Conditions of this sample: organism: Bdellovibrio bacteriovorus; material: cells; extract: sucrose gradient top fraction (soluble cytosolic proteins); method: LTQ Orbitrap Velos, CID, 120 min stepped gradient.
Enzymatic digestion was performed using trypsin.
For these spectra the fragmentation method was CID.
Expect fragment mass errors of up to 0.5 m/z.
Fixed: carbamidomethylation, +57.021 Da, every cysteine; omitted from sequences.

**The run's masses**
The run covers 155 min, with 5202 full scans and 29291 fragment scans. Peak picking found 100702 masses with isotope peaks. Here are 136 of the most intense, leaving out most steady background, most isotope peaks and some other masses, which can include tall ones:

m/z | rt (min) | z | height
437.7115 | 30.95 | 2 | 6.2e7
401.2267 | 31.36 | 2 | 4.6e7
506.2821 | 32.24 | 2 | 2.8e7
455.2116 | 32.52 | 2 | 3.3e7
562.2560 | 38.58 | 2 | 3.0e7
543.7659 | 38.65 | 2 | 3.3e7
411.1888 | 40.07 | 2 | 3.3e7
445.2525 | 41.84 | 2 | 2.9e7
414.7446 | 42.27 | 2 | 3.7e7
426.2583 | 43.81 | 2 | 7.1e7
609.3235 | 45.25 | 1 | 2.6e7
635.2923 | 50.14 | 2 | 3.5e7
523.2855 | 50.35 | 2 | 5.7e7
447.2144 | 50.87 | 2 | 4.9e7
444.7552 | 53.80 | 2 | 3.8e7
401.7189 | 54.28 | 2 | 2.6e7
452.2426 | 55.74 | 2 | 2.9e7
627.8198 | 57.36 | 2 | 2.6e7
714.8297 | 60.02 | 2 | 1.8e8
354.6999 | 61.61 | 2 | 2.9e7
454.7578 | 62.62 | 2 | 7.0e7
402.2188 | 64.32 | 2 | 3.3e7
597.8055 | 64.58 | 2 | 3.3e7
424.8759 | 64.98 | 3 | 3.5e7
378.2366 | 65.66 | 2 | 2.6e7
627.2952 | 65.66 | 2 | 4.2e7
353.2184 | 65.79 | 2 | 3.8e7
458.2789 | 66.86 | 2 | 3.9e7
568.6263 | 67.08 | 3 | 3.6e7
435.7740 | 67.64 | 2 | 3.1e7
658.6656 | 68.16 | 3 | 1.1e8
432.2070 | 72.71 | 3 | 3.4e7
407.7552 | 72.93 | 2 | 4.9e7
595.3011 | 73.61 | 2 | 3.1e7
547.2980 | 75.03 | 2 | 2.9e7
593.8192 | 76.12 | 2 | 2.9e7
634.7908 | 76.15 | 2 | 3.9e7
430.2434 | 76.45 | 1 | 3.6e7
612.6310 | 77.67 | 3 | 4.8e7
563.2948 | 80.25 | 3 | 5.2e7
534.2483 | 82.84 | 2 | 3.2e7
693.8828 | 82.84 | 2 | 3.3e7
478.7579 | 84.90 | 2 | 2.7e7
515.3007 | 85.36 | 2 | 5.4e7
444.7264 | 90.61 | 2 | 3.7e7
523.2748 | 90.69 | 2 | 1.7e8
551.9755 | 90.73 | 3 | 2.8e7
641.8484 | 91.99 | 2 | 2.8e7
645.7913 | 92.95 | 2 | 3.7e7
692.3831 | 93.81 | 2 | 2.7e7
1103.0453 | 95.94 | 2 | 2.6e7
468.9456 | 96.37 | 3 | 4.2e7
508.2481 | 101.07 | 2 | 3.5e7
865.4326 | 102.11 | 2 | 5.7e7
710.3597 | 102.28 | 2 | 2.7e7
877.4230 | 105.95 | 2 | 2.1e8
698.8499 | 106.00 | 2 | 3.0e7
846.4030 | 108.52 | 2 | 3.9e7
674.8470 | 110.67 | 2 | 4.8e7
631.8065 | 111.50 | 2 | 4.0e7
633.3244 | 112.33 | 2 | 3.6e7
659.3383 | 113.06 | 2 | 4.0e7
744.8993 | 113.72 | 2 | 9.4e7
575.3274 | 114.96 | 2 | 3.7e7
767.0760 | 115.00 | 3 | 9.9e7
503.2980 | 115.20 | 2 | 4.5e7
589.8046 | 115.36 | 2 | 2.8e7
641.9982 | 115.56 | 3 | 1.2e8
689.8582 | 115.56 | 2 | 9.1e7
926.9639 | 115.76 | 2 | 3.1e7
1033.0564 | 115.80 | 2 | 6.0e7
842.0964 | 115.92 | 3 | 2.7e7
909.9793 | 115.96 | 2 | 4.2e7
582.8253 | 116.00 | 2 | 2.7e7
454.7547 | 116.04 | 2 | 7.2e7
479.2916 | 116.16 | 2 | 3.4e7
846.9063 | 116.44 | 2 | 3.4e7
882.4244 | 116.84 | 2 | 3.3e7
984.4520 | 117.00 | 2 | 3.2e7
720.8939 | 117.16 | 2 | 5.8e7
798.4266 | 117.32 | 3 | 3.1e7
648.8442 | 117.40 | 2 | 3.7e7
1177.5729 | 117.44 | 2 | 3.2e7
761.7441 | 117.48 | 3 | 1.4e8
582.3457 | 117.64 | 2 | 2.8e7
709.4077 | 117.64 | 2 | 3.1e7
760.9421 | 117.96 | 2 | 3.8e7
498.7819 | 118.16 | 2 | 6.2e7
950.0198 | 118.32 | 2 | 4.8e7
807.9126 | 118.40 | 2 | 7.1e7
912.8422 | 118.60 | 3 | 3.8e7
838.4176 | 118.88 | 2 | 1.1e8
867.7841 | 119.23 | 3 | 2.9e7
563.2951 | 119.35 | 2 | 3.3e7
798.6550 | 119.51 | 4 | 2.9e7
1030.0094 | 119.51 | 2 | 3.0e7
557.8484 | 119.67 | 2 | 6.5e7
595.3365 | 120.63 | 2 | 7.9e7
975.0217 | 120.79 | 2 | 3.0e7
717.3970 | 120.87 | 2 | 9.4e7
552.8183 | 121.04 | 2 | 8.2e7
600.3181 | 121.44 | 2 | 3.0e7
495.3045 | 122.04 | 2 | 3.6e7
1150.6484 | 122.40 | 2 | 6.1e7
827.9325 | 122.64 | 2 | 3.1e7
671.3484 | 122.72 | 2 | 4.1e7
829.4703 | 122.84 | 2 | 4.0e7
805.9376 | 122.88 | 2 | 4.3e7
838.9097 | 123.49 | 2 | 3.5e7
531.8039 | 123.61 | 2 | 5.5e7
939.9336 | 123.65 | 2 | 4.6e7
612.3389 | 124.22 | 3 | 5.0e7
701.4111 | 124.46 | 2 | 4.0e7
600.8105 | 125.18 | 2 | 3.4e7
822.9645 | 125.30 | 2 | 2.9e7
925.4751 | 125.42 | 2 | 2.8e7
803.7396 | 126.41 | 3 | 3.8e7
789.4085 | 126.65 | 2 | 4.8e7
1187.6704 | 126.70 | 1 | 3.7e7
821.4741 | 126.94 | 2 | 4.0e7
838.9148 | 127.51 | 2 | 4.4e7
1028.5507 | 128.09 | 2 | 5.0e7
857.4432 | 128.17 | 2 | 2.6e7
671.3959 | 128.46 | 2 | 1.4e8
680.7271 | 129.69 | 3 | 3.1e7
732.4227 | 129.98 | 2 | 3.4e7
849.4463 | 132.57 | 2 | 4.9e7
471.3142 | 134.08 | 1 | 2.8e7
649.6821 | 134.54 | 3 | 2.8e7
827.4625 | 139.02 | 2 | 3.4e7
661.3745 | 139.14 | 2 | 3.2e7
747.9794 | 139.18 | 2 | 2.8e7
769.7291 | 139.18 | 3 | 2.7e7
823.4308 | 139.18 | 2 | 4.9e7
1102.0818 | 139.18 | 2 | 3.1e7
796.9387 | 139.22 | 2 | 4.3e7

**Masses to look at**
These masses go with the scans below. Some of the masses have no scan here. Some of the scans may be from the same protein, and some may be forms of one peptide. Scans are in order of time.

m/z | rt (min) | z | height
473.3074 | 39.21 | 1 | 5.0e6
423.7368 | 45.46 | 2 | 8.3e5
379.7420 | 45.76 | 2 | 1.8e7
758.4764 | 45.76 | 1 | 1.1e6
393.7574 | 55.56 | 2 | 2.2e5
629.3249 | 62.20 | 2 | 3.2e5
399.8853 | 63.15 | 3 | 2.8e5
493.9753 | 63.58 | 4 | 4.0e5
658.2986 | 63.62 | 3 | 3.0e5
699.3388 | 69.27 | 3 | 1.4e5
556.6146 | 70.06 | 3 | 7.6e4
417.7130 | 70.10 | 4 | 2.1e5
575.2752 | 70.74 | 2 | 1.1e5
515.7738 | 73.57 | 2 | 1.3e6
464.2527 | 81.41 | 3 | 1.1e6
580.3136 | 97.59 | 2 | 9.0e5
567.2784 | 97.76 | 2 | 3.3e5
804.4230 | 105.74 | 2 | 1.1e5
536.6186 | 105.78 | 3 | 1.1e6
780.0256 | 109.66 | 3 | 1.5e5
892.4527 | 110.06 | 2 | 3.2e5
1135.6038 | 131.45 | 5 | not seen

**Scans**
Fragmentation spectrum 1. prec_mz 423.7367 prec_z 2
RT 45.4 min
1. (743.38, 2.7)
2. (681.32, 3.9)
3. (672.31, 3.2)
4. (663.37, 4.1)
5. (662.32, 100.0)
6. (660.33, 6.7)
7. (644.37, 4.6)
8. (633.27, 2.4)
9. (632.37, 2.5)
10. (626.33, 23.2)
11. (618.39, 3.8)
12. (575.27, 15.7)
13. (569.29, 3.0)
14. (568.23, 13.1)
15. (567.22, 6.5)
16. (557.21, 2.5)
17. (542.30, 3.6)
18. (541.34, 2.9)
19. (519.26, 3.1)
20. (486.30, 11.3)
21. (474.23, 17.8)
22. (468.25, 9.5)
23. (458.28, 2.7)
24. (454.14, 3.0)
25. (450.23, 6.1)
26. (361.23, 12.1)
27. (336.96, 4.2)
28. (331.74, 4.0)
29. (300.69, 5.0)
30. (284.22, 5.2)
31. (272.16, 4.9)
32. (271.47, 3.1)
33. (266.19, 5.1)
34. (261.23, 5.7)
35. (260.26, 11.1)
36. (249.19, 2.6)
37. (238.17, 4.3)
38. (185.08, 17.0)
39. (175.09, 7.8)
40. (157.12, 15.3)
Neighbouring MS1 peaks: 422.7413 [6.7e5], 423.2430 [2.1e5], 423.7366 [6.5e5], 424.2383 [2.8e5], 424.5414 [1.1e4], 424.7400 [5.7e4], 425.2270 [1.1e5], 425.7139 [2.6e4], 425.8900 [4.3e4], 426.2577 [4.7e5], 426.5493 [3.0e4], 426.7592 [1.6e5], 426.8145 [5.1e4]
Identified fragments: 175.09 y1+; 361.23 y3+; 474.23 y4+; 575.27 y5+; 662.32 y6+; 331.74 y6++; 185.08 b2+; 272.16 b3+; 486.30 b5+; 672.31 b7+; 557.21 y5-H2O+; 468.25 b5-H2O+; 458.28 a5+; 157.12 a2+ or y1-H2O+; 663.37 y6+ isotope
Potential peptides:
1. ALSTLGER [99%]
From: PilT twitching motility protein PilT (pilT, Q6MMW3)

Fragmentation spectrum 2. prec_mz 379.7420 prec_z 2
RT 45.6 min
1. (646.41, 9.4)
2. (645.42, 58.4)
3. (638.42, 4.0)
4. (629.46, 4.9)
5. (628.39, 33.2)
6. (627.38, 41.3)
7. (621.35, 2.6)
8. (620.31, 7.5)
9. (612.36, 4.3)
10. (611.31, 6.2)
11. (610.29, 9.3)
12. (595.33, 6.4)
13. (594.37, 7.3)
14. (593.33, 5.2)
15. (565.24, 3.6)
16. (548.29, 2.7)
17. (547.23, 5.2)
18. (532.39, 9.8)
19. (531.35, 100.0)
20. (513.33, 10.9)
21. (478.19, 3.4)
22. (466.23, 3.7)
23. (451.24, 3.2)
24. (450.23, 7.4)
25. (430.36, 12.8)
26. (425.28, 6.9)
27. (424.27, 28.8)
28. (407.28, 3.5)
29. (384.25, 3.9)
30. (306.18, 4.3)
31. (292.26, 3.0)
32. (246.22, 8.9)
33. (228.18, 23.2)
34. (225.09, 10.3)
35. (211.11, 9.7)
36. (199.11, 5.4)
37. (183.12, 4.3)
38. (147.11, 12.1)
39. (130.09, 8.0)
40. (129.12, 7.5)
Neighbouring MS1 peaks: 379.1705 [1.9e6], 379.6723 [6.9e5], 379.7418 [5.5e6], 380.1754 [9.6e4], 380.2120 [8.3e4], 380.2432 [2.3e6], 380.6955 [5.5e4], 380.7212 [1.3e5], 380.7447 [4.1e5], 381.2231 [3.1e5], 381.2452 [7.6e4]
Identified fragments: 147.11 y1+; 246.22 y2+; 430.36 y4+; 531.35 y5+; 645.42 y6+; 228.18 b2+; 513.33 b5+; 612.36 b6+; 129.12 y1-H2O+; 130.09 y1-NH3+; 211.11 b2-NH3+; 594.37 b6-H2O+; 532.39 y5+ isotope; 646.41 y6+ isotope
Potential peptides:
1. INTAIVK [99%]
From: Large ribosomal subunit protein uL29 (rpmC, Q6MJ22)

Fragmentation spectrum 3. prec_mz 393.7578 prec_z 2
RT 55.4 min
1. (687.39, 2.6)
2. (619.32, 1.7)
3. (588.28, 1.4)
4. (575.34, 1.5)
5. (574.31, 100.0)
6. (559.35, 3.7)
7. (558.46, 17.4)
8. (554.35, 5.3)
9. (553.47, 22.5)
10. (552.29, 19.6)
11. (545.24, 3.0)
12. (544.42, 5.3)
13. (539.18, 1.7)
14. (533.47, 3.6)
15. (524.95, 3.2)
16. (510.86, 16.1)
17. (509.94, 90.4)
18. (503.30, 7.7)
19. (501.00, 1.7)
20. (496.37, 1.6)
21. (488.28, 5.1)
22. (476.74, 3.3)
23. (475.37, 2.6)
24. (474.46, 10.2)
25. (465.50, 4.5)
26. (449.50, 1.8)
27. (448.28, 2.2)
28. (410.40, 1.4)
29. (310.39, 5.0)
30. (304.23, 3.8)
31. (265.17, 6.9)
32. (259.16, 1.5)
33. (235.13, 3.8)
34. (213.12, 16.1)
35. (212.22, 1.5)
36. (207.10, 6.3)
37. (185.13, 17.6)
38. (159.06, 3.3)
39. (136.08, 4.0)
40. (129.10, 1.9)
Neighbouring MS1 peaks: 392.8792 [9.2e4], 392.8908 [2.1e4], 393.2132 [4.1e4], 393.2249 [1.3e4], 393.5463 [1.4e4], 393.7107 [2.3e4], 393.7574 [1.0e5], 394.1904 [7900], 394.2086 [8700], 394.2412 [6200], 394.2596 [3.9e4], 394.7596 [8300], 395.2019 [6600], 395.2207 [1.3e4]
Identified fragments: 503.30 y5+; 574.31 y6+; 687.39 y7+; 213.12 b2+; 496.37 b5+; 185.13 a2+; 575.34 y6+ isotope
Potential peptides:
1. VIAIVSGK [65%]
From: Aspartate aminotransferase (B9G79_11495, A0A1Z3N9M2), if the peptide is right

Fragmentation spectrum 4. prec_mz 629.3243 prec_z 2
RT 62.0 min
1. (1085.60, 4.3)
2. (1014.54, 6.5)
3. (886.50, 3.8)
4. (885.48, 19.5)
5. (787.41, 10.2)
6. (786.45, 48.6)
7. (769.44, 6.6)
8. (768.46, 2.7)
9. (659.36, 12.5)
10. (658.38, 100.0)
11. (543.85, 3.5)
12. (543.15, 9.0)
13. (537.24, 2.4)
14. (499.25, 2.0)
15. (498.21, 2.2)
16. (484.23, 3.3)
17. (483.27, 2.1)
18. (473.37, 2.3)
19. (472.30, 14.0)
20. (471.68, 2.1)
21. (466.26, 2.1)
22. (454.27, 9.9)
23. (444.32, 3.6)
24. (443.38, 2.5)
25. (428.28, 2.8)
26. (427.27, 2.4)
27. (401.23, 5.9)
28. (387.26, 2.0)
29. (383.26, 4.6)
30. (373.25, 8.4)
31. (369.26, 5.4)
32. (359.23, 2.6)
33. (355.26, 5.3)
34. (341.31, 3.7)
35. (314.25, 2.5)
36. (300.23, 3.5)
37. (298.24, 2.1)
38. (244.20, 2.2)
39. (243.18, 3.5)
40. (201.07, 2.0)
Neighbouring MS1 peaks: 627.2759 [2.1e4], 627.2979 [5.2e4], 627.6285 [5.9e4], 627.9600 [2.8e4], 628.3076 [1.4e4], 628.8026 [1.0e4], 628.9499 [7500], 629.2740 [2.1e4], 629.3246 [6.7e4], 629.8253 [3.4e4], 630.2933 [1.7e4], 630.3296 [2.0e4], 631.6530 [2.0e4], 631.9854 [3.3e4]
Identified fragments: 359.23 y3+; 658.38 y6+; 786.45 y7+; 885.48 y8+; 443.38 y8++; 1014.54 y9+; 1085.60 y10+; 244.20 b3+; 373.25 b4+; 472.30 b5+; 341.31 y3-H2O+; 768.46 y7-H2O+; 769.44 y7-NH3+; 355.26 b4-H2O+; 454.27 b5-H2O+; 444.32 a5+; 473.37 b5+ isotope; 659.36 y6+ isotope; 787.41 y7+ isotope; 886.50 y8+ isotope
Potential peptides:
1. TAAEVQPSDALR [99%]
From: Lipoprotein releasing system transmembrane protein (Bd1774, Q6MM69)

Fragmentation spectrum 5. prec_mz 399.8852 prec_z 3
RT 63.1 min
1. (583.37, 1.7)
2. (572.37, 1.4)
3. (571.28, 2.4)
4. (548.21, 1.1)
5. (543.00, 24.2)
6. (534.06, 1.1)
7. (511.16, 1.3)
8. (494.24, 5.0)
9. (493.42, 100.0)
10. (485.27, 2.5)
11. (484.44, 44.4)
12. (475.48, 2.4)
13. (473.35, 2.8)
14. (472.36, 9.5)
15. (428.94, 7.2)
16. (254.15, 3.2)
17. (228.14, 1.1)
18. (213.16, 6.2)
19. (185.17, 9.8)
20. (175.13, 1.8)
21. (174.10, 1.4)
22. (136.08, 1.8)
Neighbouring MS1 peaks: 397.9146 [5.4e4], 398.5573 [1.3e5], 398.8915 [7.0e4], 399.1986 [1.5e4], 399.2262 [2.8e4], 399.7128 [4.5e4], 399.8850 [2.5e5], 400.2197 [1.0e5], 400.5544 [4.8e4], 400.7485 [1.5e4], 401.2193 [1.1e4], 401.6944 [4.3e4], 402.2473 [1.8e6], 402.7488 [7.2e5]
Identified fragments: 583.37 y5+; 428.94 y7++; 493.42 y8++; 543.00 y9++; 213.16 b2+; 185.17 a2+
Potential peptides:
1. LVECLGHTLR [90%]
From: Aspartate aminotransferase (B9G79_11495, A0A1Z3N9M2)

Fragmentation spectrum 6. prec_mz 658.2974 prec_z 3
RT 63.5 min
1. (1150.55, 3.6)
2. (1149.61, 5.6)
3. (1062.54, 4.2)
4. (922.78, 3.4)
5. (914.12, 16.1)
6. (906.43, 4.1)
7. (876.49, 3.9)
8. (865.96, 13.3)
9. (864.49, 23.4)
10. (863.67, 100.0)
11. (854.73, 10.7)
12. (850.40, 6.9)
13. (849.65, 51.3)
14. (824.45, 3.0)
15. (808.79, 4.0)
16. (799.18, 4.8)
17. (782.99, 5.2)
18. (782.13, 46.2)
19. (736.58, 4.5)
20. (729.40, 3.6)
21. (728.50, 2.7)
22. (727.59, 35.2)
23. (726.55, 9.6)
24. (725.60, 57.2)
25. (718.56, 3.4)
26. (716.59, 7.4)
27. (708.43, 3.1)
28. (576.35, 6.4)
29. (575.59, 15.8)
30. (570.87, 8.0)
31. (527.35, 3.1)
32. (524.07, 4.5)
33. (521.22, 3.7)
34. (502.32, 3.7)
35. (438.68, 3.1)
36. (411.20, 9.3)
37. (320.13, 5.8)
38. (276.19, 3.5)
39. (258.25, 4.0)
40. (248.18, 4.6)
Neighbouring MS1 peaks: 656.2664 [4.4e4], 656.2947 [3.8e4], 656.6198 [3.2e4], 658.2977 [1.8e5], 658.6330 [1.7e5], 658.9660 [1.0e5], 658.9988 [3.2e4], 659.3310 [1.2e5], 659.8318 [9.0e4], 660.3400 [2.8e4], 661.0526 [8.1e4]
Identified fragments: 276.19 y2+; 502.32 y4+; 729.40 y6+; 876.49 y7+; 1062.54 y9+; 1149.61 y10+; 575.59 y10++; 725.60 y12++; 782.13 y13++; 863.67 y14++; 248.18 b2+; 411.20 b3+; 824.45 b6+; 736.58 b12++; 849.65 b14++; 914.12 b15++; 258.25 y2-H2O+; 854.73 y14-H2O++; 727.59 b12-H2O++; 1150.55 y10+ isotope
Potential peptides:
1. SCYLYHSGEFARPEEK [99%]
From: PilT twitching motility protein PilT (pilT, Q6MMW3)

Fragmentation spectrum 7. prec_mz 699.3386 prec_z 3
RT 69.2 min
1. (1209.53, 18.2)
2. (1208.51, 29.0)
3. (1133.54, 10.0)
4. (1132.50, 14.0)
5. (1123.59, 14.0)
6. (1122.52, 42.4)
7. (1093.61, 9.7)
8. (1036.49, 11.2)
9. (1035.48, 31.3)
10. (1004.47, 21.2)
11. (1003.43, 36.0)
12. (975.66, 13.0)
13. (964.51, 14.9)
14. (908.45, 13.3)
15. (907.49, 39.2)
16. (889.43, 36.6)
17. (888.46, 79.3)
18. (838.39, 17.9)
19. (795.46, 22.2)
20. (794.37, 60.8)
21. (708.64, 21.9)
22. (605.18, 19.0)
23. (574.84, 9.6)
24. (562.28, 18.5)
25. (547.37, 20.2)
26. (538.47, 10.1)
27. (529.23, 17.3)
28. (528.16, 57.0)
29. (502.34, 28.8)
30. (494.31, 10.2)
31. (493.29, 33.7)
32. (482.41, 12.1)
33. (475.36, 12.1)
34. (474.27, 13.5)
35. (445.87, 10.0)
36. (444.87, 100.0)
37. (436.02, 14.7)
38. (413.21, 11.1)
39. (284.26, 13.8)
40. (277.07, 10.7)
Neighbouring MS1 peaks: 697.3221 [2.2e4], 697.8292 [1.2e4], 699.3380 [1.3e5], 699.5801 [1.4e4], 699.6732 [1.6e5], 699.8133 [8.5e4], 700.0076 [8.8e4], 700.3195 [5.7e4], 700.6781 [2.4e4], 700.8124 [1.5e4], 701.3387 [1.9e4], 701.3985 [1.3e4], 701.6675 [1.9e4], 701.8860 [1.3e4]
Identified fragments: 562.28 y5+; 888.46 y8+; 444.87 y8++; 1003.43 y9+; 502.34 y9++; 1132.50 y10+; 277.07 b5++; 964.51 b9+; 1093.61 b10+; 547.37 b10++; 1208.51 b11+; 605.18 b11++; 975.66 b18++; 493.29 y9-H2O++; 889.43 y8+ isotope; 1004.47 y9+ isotope; 1133.54 y10+ isotope; 1209.53 b11+ isotope
Potential peptides:
1. VHSQTGAPWEDPQTSNTIK [90%]
From: Uncharacterized protein (Bd1888, Q6MLW5)

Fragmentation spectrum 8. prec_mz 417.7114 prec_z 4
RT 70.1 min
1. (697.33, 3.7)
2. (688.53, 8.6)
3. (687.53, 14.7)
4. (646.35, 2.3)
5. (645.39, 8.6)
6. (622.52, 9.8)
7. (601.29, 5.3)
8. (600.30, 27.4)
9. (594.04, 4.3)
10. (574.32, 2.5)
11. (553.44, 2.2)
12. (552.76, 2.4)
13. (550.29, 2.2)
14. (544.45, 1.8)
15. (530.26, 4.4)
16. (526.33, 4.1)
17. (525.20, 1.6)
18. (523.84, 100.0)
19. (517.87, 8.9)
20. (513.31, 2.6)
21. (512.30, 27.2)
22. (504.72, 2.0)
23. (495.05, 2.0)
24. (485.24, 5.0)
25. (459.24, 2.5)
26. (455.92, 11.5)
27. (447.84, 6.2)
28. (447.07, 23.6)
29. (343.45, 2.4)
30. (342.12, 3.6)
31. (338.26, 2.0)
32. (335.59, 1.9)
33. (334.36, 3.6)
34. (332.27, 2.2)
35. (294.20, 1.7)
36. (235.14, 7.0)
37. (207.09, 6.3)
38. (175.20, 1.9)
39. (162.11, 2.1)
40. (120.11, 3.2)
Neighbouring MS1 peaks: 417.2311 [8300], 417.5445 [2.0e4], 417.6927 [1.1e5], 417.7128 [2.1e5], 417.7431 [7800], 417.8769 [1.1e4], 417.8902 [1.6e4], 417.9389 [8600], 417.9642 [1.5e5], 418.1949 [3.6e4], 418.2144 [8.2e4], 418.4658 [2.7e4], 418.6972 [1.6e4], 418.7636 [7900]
Identified fragments: 175.20 y1+; 530.26 y4+; 334.36 y5++; 455.92 y7++; 594.04 y9++; 622.52 y10++; 523.84 y13+++; 294.20 b3+; 645.39 b6+; 447.07 y7-H2O++ or y7-NH3++; 512.30 y8++ or y4-H2O+; 646.35 b6+ isotope
Potential peptides:
1. VGHMGYIQDHELIR [99%]
From: Aspartate aminotransferase (B9G79_11495, A0A1Z3N9M2)

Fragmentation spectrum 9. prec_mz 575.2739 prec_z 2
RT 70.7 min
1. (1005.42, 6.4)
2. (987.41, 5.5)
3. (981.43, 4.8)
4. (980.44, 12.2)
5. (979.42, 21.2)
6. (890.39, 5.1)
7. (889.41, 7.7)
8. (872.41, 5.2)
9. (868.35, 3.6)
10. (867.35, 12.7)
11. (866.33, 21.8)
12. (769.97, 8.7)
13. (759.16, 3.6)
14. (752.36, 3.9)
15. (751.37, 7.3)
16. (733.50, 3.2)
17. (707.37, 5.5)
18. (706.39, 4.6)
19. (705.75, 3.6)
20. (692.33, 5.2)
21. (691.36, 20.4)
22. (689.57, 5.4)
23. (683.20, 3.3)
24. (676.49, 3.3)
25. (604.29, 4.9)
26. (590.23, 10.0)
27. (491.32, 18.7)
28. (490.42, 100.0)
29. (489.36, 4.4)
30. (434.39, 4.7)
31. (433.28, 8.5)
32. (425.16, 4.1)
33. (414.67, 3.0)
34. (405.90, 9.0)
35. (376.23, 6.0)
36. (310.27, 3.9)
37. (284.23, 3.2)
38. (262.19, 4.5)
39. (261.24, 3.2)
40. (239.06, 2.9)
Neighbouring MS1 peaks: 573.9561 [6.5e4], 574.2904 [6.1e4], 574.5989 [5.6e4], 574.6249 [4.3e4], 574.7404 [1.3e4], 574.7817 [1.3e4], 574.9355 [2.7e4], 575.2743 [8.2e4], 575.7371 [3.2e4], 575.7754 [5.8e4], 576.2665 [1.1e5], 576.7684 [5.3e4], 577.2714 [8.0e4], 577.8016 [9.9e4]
Identified fragments: 261.24 y3+; 376.23 y4+; 489.36 y5+; 604.29 y6+; 751.37 y7+; 866.33 y8+; 979.42 y9+; 490.42 y9++; 284.23 b3+; 889.41 b8+; 752.36 y7+ isotope; 867.35 y8+ isotope; 890.39 b8+ isotope; 980.44 y9+ isotope
Potential peptides:
1. AVLDM[Oxidation]DLDGGK [99%]
From: PilT twitching motility protein PilT (pilT, Q6MMW3)

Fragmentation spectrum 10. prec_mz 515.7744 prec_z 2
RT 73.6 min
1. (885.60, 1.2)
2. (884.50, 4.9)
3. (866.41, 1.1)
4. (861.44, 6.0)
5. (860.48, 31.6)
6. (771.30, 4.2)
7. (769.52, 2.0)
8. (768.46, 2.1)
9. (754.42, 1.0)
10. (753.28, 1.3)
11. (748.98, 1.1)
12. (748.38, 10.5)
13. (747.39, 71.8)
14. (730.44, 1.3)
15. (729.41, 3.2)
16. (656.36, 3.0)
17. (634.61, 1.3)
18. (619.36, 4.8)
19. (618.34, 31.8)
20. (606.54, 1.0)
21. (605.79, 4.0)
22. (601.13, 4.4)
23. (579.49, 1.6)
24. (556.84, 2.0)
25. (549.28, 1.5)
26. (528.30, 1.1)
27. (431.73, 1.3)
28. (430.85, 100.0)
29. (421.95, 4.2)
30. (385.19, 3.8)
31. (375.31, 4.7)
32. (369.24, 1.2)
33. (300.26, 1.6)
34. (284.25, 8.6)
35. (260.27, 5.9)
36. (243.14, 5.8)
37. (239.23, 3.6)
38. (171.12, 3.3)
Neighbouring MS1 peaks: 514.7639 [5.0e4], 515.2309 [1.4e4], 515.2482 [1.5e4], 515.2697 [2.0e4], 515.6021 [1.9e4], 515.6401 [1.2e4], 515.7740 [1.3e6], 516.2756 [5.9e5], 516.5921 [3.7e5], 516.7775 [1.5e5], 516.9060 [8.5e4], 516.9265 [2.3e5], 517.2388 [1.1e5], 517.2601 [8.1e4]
Identified fragments: 260.27 y2+; 375.31 y3+; 618.34 y5+; 747.39 y6+; 860.48 y7+; 430.85 y7++; 171.12 b2+; 284.25 b3+; 528.30 b5+; 656.36 b6+; 771.30 b7+; 884.50 b8+; 729.41 y6-H2O+; 385.19 a4+; 619.36 y5+ isotope; 748.38 y6+ isotope; 861.44 y7+ isotope; 885.60 b8+ isotope
Potential peptides:
1. GLIEDQDLK [99%]
From: PilT twitching motility protein PilT (pilT, Q6MMW3)

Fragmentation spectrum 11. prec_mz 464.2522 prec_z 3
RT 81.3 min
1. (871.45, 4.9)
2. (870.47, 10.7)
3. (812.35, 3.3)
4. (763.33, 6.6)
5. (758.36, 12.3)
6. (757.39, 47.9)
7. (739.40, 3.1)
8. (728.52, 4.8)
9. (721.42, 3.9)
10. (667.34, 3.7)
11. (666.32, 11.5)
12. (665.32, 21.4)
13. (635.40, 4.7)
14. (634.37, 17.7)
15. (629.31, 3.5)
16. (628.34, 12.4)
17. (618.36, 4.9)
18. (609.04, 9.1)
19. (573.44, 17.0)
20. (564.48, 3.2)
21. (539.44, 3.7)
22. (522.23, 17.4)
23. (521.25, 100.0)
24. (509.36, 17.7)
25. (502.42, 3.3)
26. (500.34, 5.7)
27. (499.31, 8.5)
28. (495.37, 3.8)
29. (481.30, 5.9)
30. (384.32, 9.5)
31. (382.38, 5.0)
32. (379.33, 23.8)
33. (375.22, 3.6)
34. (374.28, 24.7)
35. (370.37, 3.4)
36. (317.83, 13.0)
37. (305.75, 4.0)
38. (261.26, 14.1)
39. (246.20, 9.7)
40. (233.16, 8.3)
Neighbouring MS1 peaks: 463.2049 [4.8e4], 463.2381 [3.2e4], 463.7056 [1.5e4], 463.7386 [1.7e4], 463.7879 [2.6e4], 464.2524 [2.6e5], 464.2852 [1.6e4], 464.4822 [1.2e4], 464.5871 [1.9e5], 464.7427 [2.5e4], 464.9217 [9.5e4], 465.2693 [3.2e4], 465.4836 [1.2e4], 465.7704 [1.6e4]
Identified fragments: 246.20 y2+; 374.28 y3+; 521.25 y4+; 261.26 y4++; 634.37 y5+; 317.83 y5++; 763.33 y6+; 382.38 y6++; 499.31 b5+; 628.34 b6+; 757.39 b7+; 379.33 b7++; 870.47 b8+; 509.36 b9++; 305.75 b6-H2O++; 739.40 b7-H2O+; 370.37 b7-H2O++; 564.48 b10-H2O++; 384.32 a4+; 573.44 b10++ or y10-H2O++; 609.04 b11++ or y11-H2O++; 375.22 y3+ isotope; 522.23 y4+ isotope; 629.31 b6+ isotope; 635.40 y5+ isotope; 758.36 b7+ isotope; 871.45 b8+ isotope
Potential peptides:
1. RAALSEELFQAR [99%]
From: Large ribosomal subunit protein uL29 (rpmC, Q6MJ22)

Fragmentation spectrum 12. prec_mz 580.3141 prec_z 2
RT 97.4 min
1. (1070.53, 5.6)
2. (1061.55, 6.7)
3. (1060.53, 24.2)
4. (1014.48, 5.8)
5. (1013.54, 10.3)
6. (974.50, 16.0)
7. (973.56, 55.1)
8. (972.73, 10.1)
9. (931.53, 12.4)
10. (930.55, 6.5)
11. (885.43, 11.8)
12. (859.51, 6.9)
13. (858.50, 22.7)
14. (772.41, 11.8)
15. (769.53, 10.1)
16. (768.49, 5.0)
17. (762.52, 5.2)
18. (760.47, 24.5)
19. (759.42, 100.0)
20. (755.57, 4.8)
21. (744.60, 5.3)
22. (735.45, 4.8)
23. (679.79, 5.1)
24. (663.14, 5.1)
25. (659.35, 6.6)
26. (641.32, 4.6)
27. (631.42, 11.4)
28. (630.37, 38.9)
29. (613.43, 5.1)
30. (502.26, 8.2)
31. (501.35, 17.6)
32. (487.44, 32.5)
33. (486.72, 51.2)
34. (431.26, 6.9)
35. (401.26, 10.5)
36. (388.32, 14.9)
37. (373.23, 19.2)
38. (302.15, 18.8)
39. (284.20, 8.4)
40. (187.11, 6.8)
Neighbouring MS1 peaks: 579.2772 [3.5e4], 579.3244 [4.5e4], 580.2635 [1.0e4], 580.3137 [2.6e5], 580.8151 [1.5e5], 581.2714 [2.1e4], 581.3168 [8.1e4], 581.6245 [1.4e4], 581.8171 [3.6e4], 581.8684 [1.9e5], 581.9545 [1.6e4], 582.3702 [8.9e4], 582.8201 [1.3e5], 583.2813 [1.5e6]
Identified fragments: 388.32 y3+; 501.35 y4+; 630.37 y5+; 759.42 y6+; 858.50 y7+; 973.56 y8+; 487.44 y8++; 1060.53 y9+; 187.11 b2+; 302.15 b3+; 401.26 b4+; 659.35 b6+; 772.41 b7+; 885.43 b8+; 1013.54 b9+; 613.43 y5-NH3+; 284.20 b3-H2O+; 641.32 b6-H2O+; 373.23 a4+; 631.42 y5+ isotope; 760.47 y6+ isotope; 859.51 y7+ isotope; 974.50 y8+ isotope; 1014.48 b9+ isotope; 1061.55 y9+ isotope
Potential peptides:
1. VSDVEELLQK [99%]
From: Aspartate aminotransferase (B9G79_11495, A0A1Z3N9M2)

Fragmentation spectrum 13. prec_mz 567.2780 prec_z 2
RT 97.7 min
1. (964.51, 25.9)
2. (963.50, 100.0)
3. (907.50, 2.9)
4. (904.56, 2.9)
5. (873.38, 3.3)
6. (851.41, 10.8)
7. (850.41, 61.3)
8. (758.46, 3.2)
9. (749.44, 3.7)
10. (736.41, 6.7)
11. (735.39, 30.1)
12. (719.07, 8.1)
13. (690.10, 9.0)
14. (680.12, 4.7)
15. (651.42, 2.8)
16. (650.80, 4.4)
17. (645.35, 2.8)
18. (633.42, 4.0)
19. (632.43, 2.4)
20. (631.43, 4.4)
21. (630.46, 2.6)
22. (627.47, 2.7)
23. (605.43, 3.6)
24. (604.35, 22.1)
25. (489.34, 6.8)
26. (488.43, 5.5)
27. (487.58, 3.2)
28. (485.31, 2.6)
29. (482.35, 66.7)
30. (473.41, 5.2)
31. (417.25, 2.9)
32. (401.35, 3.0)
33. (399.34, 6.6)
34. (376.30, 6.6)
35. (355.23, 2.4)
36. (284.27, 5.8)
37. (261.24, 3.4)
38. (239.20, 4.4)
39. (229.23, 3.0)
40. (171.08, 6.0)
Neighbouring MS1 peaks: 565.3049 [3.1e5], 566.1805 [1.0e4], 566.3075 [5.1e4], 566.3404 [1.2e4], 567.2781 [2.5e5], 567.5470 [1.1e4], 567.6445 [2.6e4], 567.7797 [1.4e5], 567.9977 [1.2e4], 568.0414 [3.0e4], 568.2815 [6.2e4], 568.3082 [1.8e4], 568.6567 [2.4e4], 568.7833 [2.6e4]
Relative to scan 9, this peptide measures about 15.99 Da lighter. Shared peaks include scan 9's b3+, y3+, y4+, y5+ and y6+. Moved by the same mass, divided by the ion's charge: that scan's b8+ to 873.38, y7+ to 735.39, y8+ to 850.41, y9+ to 963.50, y9++ to 482.35.
Identified fragments: 261.24 y3+; 376.30 y4+; 489.34 y5+; 604.35 y6+; 735.39 y7+; 850.41 y8+; 963.50 y9+; 482.35 y9++; 171.08 b2+; 284.27 b3+; 399.34 b4+; 645.35 b6+; 758.46 b7+; 873.38 b8+; 627.47 b6-H2O+; 605.43 y6+ isotope; 736.41 y7+ isotope; 851.41 y8+ isotope; 964.51 y9+ isotope
Potential peptides:
1. AVLDMDLDGGK [99%]
From: PilT twitching motility protein PilT (pilT, Q6MMW3)

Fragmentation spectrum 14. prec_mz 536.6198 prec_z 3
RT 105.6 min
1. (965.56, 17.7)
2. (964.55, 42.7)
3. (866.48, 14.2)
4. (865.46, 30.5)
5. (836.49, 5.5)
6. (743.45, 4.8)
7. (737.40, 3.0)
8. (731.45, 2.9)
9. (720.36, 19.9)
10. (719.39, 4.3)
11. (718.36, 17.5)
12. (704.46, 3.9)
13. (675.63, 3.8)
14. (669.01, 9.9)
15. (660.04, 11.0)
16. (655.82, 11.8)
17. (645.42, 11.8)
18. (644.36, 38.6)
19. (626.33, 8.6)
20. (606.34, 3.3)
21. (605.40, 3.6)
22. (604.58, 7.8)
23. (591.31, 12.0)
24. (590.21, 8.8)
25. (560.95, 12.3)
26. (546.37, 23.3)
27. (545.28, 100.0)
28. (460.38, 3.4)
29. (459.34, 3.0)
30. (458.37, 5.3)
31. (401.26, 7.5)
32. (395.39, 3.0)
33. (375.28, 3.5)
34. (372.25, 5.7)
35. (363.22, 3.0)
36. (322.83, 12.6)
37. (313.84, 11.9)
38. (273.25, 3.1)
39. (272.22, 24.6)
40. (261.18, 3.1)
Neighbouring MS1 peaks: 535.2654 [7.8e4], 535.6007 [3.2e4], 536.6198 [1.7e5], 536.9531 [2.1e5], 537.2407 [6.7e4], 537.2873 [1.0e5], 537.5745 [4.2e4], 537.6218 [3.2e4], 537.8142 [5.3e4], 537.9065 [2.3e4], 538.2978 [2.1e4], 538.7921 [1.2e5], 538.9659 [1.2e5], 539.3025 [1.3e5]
Identified fragments: 272.22 y2+; 401.26 y3+; 545.28 y5+; 644.36 y6+; 322.83 y6++; 743.45 y7+; 372.25 y7++; 458.37 b4+; 718.36 b6+; 865.46 b7+; 964.55 b8+; 560.95 b10++; 604.58 b11++; 669.01 b12++; 626.33 y6-H2O+; 363.22 y7-H2O++; 731.45 y13-H2O++; 660.04 b12-H2O++; 546.37 y5+ isotope; 645.42 y6+ isotope; 719.39 b6+ isotope; 866.48 b7+ isotope; 965.56 b8+ isotope
Potential peptides:
1. KAEEFLFVVGSEPR [99%]
From: PilT twitching motility protein PilT (pilT, Q6MMW3)

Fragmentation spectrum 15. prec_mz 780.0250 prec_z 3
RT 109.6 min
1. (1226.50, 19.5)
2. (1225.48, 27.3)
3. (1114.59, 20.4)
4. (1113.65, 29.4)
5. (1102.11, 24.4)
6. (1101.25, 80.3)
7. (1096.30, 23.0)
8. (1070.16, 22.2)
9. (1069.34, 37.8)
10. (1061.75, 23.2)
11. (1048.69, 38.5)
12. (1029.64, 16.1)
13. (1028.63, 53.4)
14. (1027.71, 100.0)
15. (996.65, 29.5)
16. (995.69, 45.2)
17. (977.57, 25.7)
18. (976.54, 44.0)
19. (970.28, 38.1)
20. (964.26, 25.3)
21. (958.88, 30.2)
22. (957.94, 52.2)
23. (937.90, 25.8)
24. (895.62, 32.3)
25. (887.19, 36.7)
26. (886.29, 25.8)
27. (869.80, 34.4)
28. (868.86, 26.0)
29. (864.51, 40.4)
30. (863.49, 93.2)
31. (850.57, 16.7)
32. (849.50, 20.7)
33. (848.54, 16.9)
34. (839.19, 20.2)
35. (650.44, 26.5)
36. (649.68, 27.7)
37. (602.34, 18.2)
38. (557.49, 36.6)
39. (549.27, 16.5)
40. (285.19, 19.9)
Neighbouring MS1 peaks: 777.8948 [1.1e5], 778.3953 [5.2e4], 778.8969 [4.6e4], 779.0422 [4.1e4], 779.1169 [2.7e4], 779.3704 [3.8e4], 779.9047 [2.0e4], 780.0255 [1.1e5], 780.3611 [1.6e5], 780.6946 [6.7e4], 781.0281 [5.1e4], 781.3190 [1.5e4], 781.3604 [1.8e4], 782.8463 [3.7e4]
Identified fragments: 549.27 y5+; 863.49 y8+; 976.54 y9+; 1113.65 y10+; 557.49 y10++; 868.86 y15++; 970.28 y17++; 1027.71 y18++; 1101.25 y19++; 285.19 b2+; 602.34 b5+; 1225.48 b10+; 839.19 b14++; 895.62 b15++; 1096.30 b9+ or b19++; 864.51 y8+ isotope; 977.57 y9+ isotope; 1114.59 y10+ isotope; 1226.50 b10+ isotope
Potential peptides:
1. HFDSDFM[Oxidation]SLEHISNITTEAK [99%]
From: Aspartate aminotransferase (B9G79_11495, A0A1Z3N9M2)

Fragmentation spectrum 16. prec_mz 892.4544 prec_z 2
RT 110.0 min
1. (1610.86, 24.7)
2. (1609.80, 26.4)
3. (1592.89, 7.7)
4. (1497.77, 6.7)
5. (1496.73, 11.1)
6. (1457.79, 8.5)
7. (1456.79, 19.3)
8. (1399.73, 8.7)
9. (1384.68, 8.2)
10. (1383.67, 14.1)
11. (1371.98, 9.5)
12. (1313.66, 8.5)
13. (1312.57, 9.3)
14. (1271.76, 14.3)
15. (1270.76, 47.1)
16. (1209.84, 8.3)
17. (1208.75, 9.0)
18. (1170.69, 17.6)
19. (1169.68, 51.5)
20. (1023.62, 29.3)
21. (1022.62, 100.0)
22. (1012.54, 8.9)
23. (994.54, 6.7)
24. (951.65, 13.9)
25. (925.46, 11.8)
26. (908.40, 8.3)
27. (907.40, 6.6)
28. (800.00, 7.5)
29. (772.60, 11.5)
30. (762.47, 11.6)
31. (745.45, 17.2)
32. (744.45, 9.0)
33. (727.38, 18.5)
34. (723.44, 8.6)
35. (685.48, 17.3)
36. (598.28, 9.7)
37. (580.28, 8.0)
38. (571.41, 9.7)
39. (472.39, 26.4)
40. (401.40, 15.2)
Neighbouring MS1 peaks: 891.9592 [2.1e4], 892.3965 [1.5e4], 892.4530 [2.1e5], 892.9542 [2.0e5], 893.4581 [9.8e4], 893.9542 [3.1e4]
Identified fragments: 401.40 y3+; 472.39 y4+; 571.41 y5+; 685.48 y6+; 772.60 y7+; 1022.62 y9+; 1169.68 y10+; 1270.76 y11+; 1399.73 y12+; 1456.79 y13+; 800.00 y15++; 762.47 b8+; 925.46 b9+; 1012.54 b10+; 1312.57 b13+; 1383.67 b14+; 1496.73 b15+; 1609.80 b16+; 598.28 b7-NH3+; 744.45 b8-H2O+; 745.45 b8-NH3+; 907.40 b9-H2O+; 908.40 b9-NH3+; 994.54 b10-H2O+; 1592.89 b16-NH3+; 1023.62 y9+ isotope; 1170.69 y10+ isotope; 1271.76 y11+ isotope; 1313.66 b13+ isotope; 1384.68 b14+ isotope; 1457.79 y13+ isotope; 1497.77 b15+ isotope; 1610.86 b16+ isotope
Potential peptides:
1. ANAAGETFYSSNVALIR [99%]
From: Aspartate aminotransferase (B9G79_11495, A0A1Z3N9M2)

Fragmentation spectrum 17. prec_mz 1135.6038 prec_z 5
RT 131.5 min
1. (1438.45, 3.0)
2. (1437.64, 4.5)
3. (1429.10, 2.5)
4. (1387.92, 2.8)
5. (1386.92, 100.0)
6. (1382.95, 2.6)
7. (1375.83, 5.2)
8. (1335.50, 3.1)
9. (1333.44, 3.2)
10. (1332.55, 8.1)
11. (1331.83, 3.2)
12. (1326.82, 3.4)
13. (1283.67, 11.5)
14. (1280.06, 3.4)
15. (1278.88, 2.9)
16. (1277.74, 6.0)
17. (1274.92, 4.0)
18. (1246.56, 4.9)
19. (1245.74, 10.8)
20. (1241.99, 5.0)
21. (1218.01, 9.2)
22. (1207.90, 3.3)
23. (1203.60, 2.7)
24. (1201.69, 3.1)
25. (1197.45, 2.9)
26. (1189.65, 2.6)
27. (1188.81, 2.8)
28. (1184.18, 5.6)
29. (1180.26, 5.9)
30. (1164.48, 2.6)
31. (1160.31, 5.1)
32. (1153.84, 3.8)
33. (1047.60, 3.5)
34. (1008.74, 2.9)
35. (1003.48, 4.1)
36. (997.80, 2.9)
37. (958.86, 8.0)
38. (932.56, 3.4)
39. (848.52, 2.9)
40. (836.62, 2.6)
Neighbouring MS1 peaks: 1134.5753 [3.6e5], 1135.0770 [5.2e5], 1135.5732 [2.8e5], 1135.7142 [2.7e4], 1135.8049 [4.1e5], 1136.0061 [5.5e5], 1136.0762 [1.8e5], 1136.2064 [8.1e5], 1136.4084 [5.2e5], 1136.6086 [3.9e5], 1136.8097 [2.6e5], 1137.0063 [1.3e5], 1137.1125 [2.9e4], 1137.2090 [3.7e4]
Identified fragments: none
Potential peptides: unassigned

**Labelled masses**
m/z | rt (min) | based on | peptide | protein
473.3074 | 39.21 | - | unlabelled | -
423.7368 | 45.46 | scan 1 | ALSTLGER | pilT
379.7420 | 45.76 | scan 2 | INTAIVK | rpmC
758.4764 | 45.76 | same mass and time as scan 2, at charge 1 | INTAIVK | rpmC
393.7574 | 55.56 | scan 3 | VIAIVSGK (uncertain) | Aspartate aminotransferase (A0A1Z3N9M2), if the peptide is right
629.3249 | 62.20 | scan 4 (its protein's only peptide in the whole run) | TAAEVQPSDALR | Lipoprotein releasing system transmembrane protein (Q6MM69) (rests on one peptide)
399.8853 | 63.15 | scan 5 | LVECLGHTLR | Aspartate aminotransferase (A0A1Z3N9M2)
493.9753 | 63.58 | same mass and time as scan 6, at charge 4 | SCYLYHSGEFARPEEK | pilT
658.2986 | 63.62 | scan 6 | SCYLYHSGEFARPEEK | pilT
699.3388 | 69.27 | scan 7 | VHSQTGAPWEDPQTSNTIK | Uncharacterized protein (Q6MLW5)
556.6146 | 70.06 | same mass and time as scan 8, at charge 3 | VGHMGYIQDHELIR | Aspartate aminotransferase (A0A1Z3N9M2)
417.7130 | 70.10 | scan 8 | VGHMGYIQDHELIR | Aspartate aminotransferase (A0A1Z3N9M2)
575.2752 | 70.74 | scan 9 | AVLDM[Oxidation]DLDGGK | pilT
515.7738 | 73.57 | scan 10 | GLIEDQDLK | pilT
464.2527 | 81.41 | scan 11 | RAALSEELFQAR | rpmC
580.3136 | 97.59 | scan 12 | VSDVEELLQK | Aspartate aminotransferase (A0A1Z3N9M2)
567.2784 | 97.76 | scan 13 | AVLDMDLDGGK | pilT
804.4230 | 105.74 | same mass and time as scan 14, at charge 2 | KAEEFLFVVGSEPR | pilT
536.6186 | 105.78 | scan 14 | KAEEFLFVVGSEPR | pilT
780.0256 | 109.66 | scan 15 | HFDSDFM[Oxidation]SLEHISNITTEAK | Aspartate aminotransferase (A0A1Z3N9M2)
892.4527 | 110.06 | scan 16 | ANAAGETFYSSNVALIR | Aspartate aminotransferase (A0A1Z3N9M2)
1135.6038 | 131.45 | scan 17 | unlabelled | -

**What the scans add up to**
- Scans 1, 6, 9, 10, 13 and 14: 5 peptides of PilT twitching motility protein PilT (pilT, Q6MMW3). These scans cover residues 14-27, 93-103, 168-183, 233-240 and 284-292 of its 347 residues.
- Scans 2 and 11: 2 peptides of Large ribosomal subunit protein uL29 (rpmC, Q6MJ22). These scans cover residues 18-29 and 53-59 of its 63 residues.
- Scans 5, 8, 12, 15 and 16: 5 peptides of Aspartate aminotransferase (B9G79_11495, A0A1Z3N9M2). These scans cover residues 118-127, 232-248 and 336-379 of its 386 residues. Scan 3 may belong here too.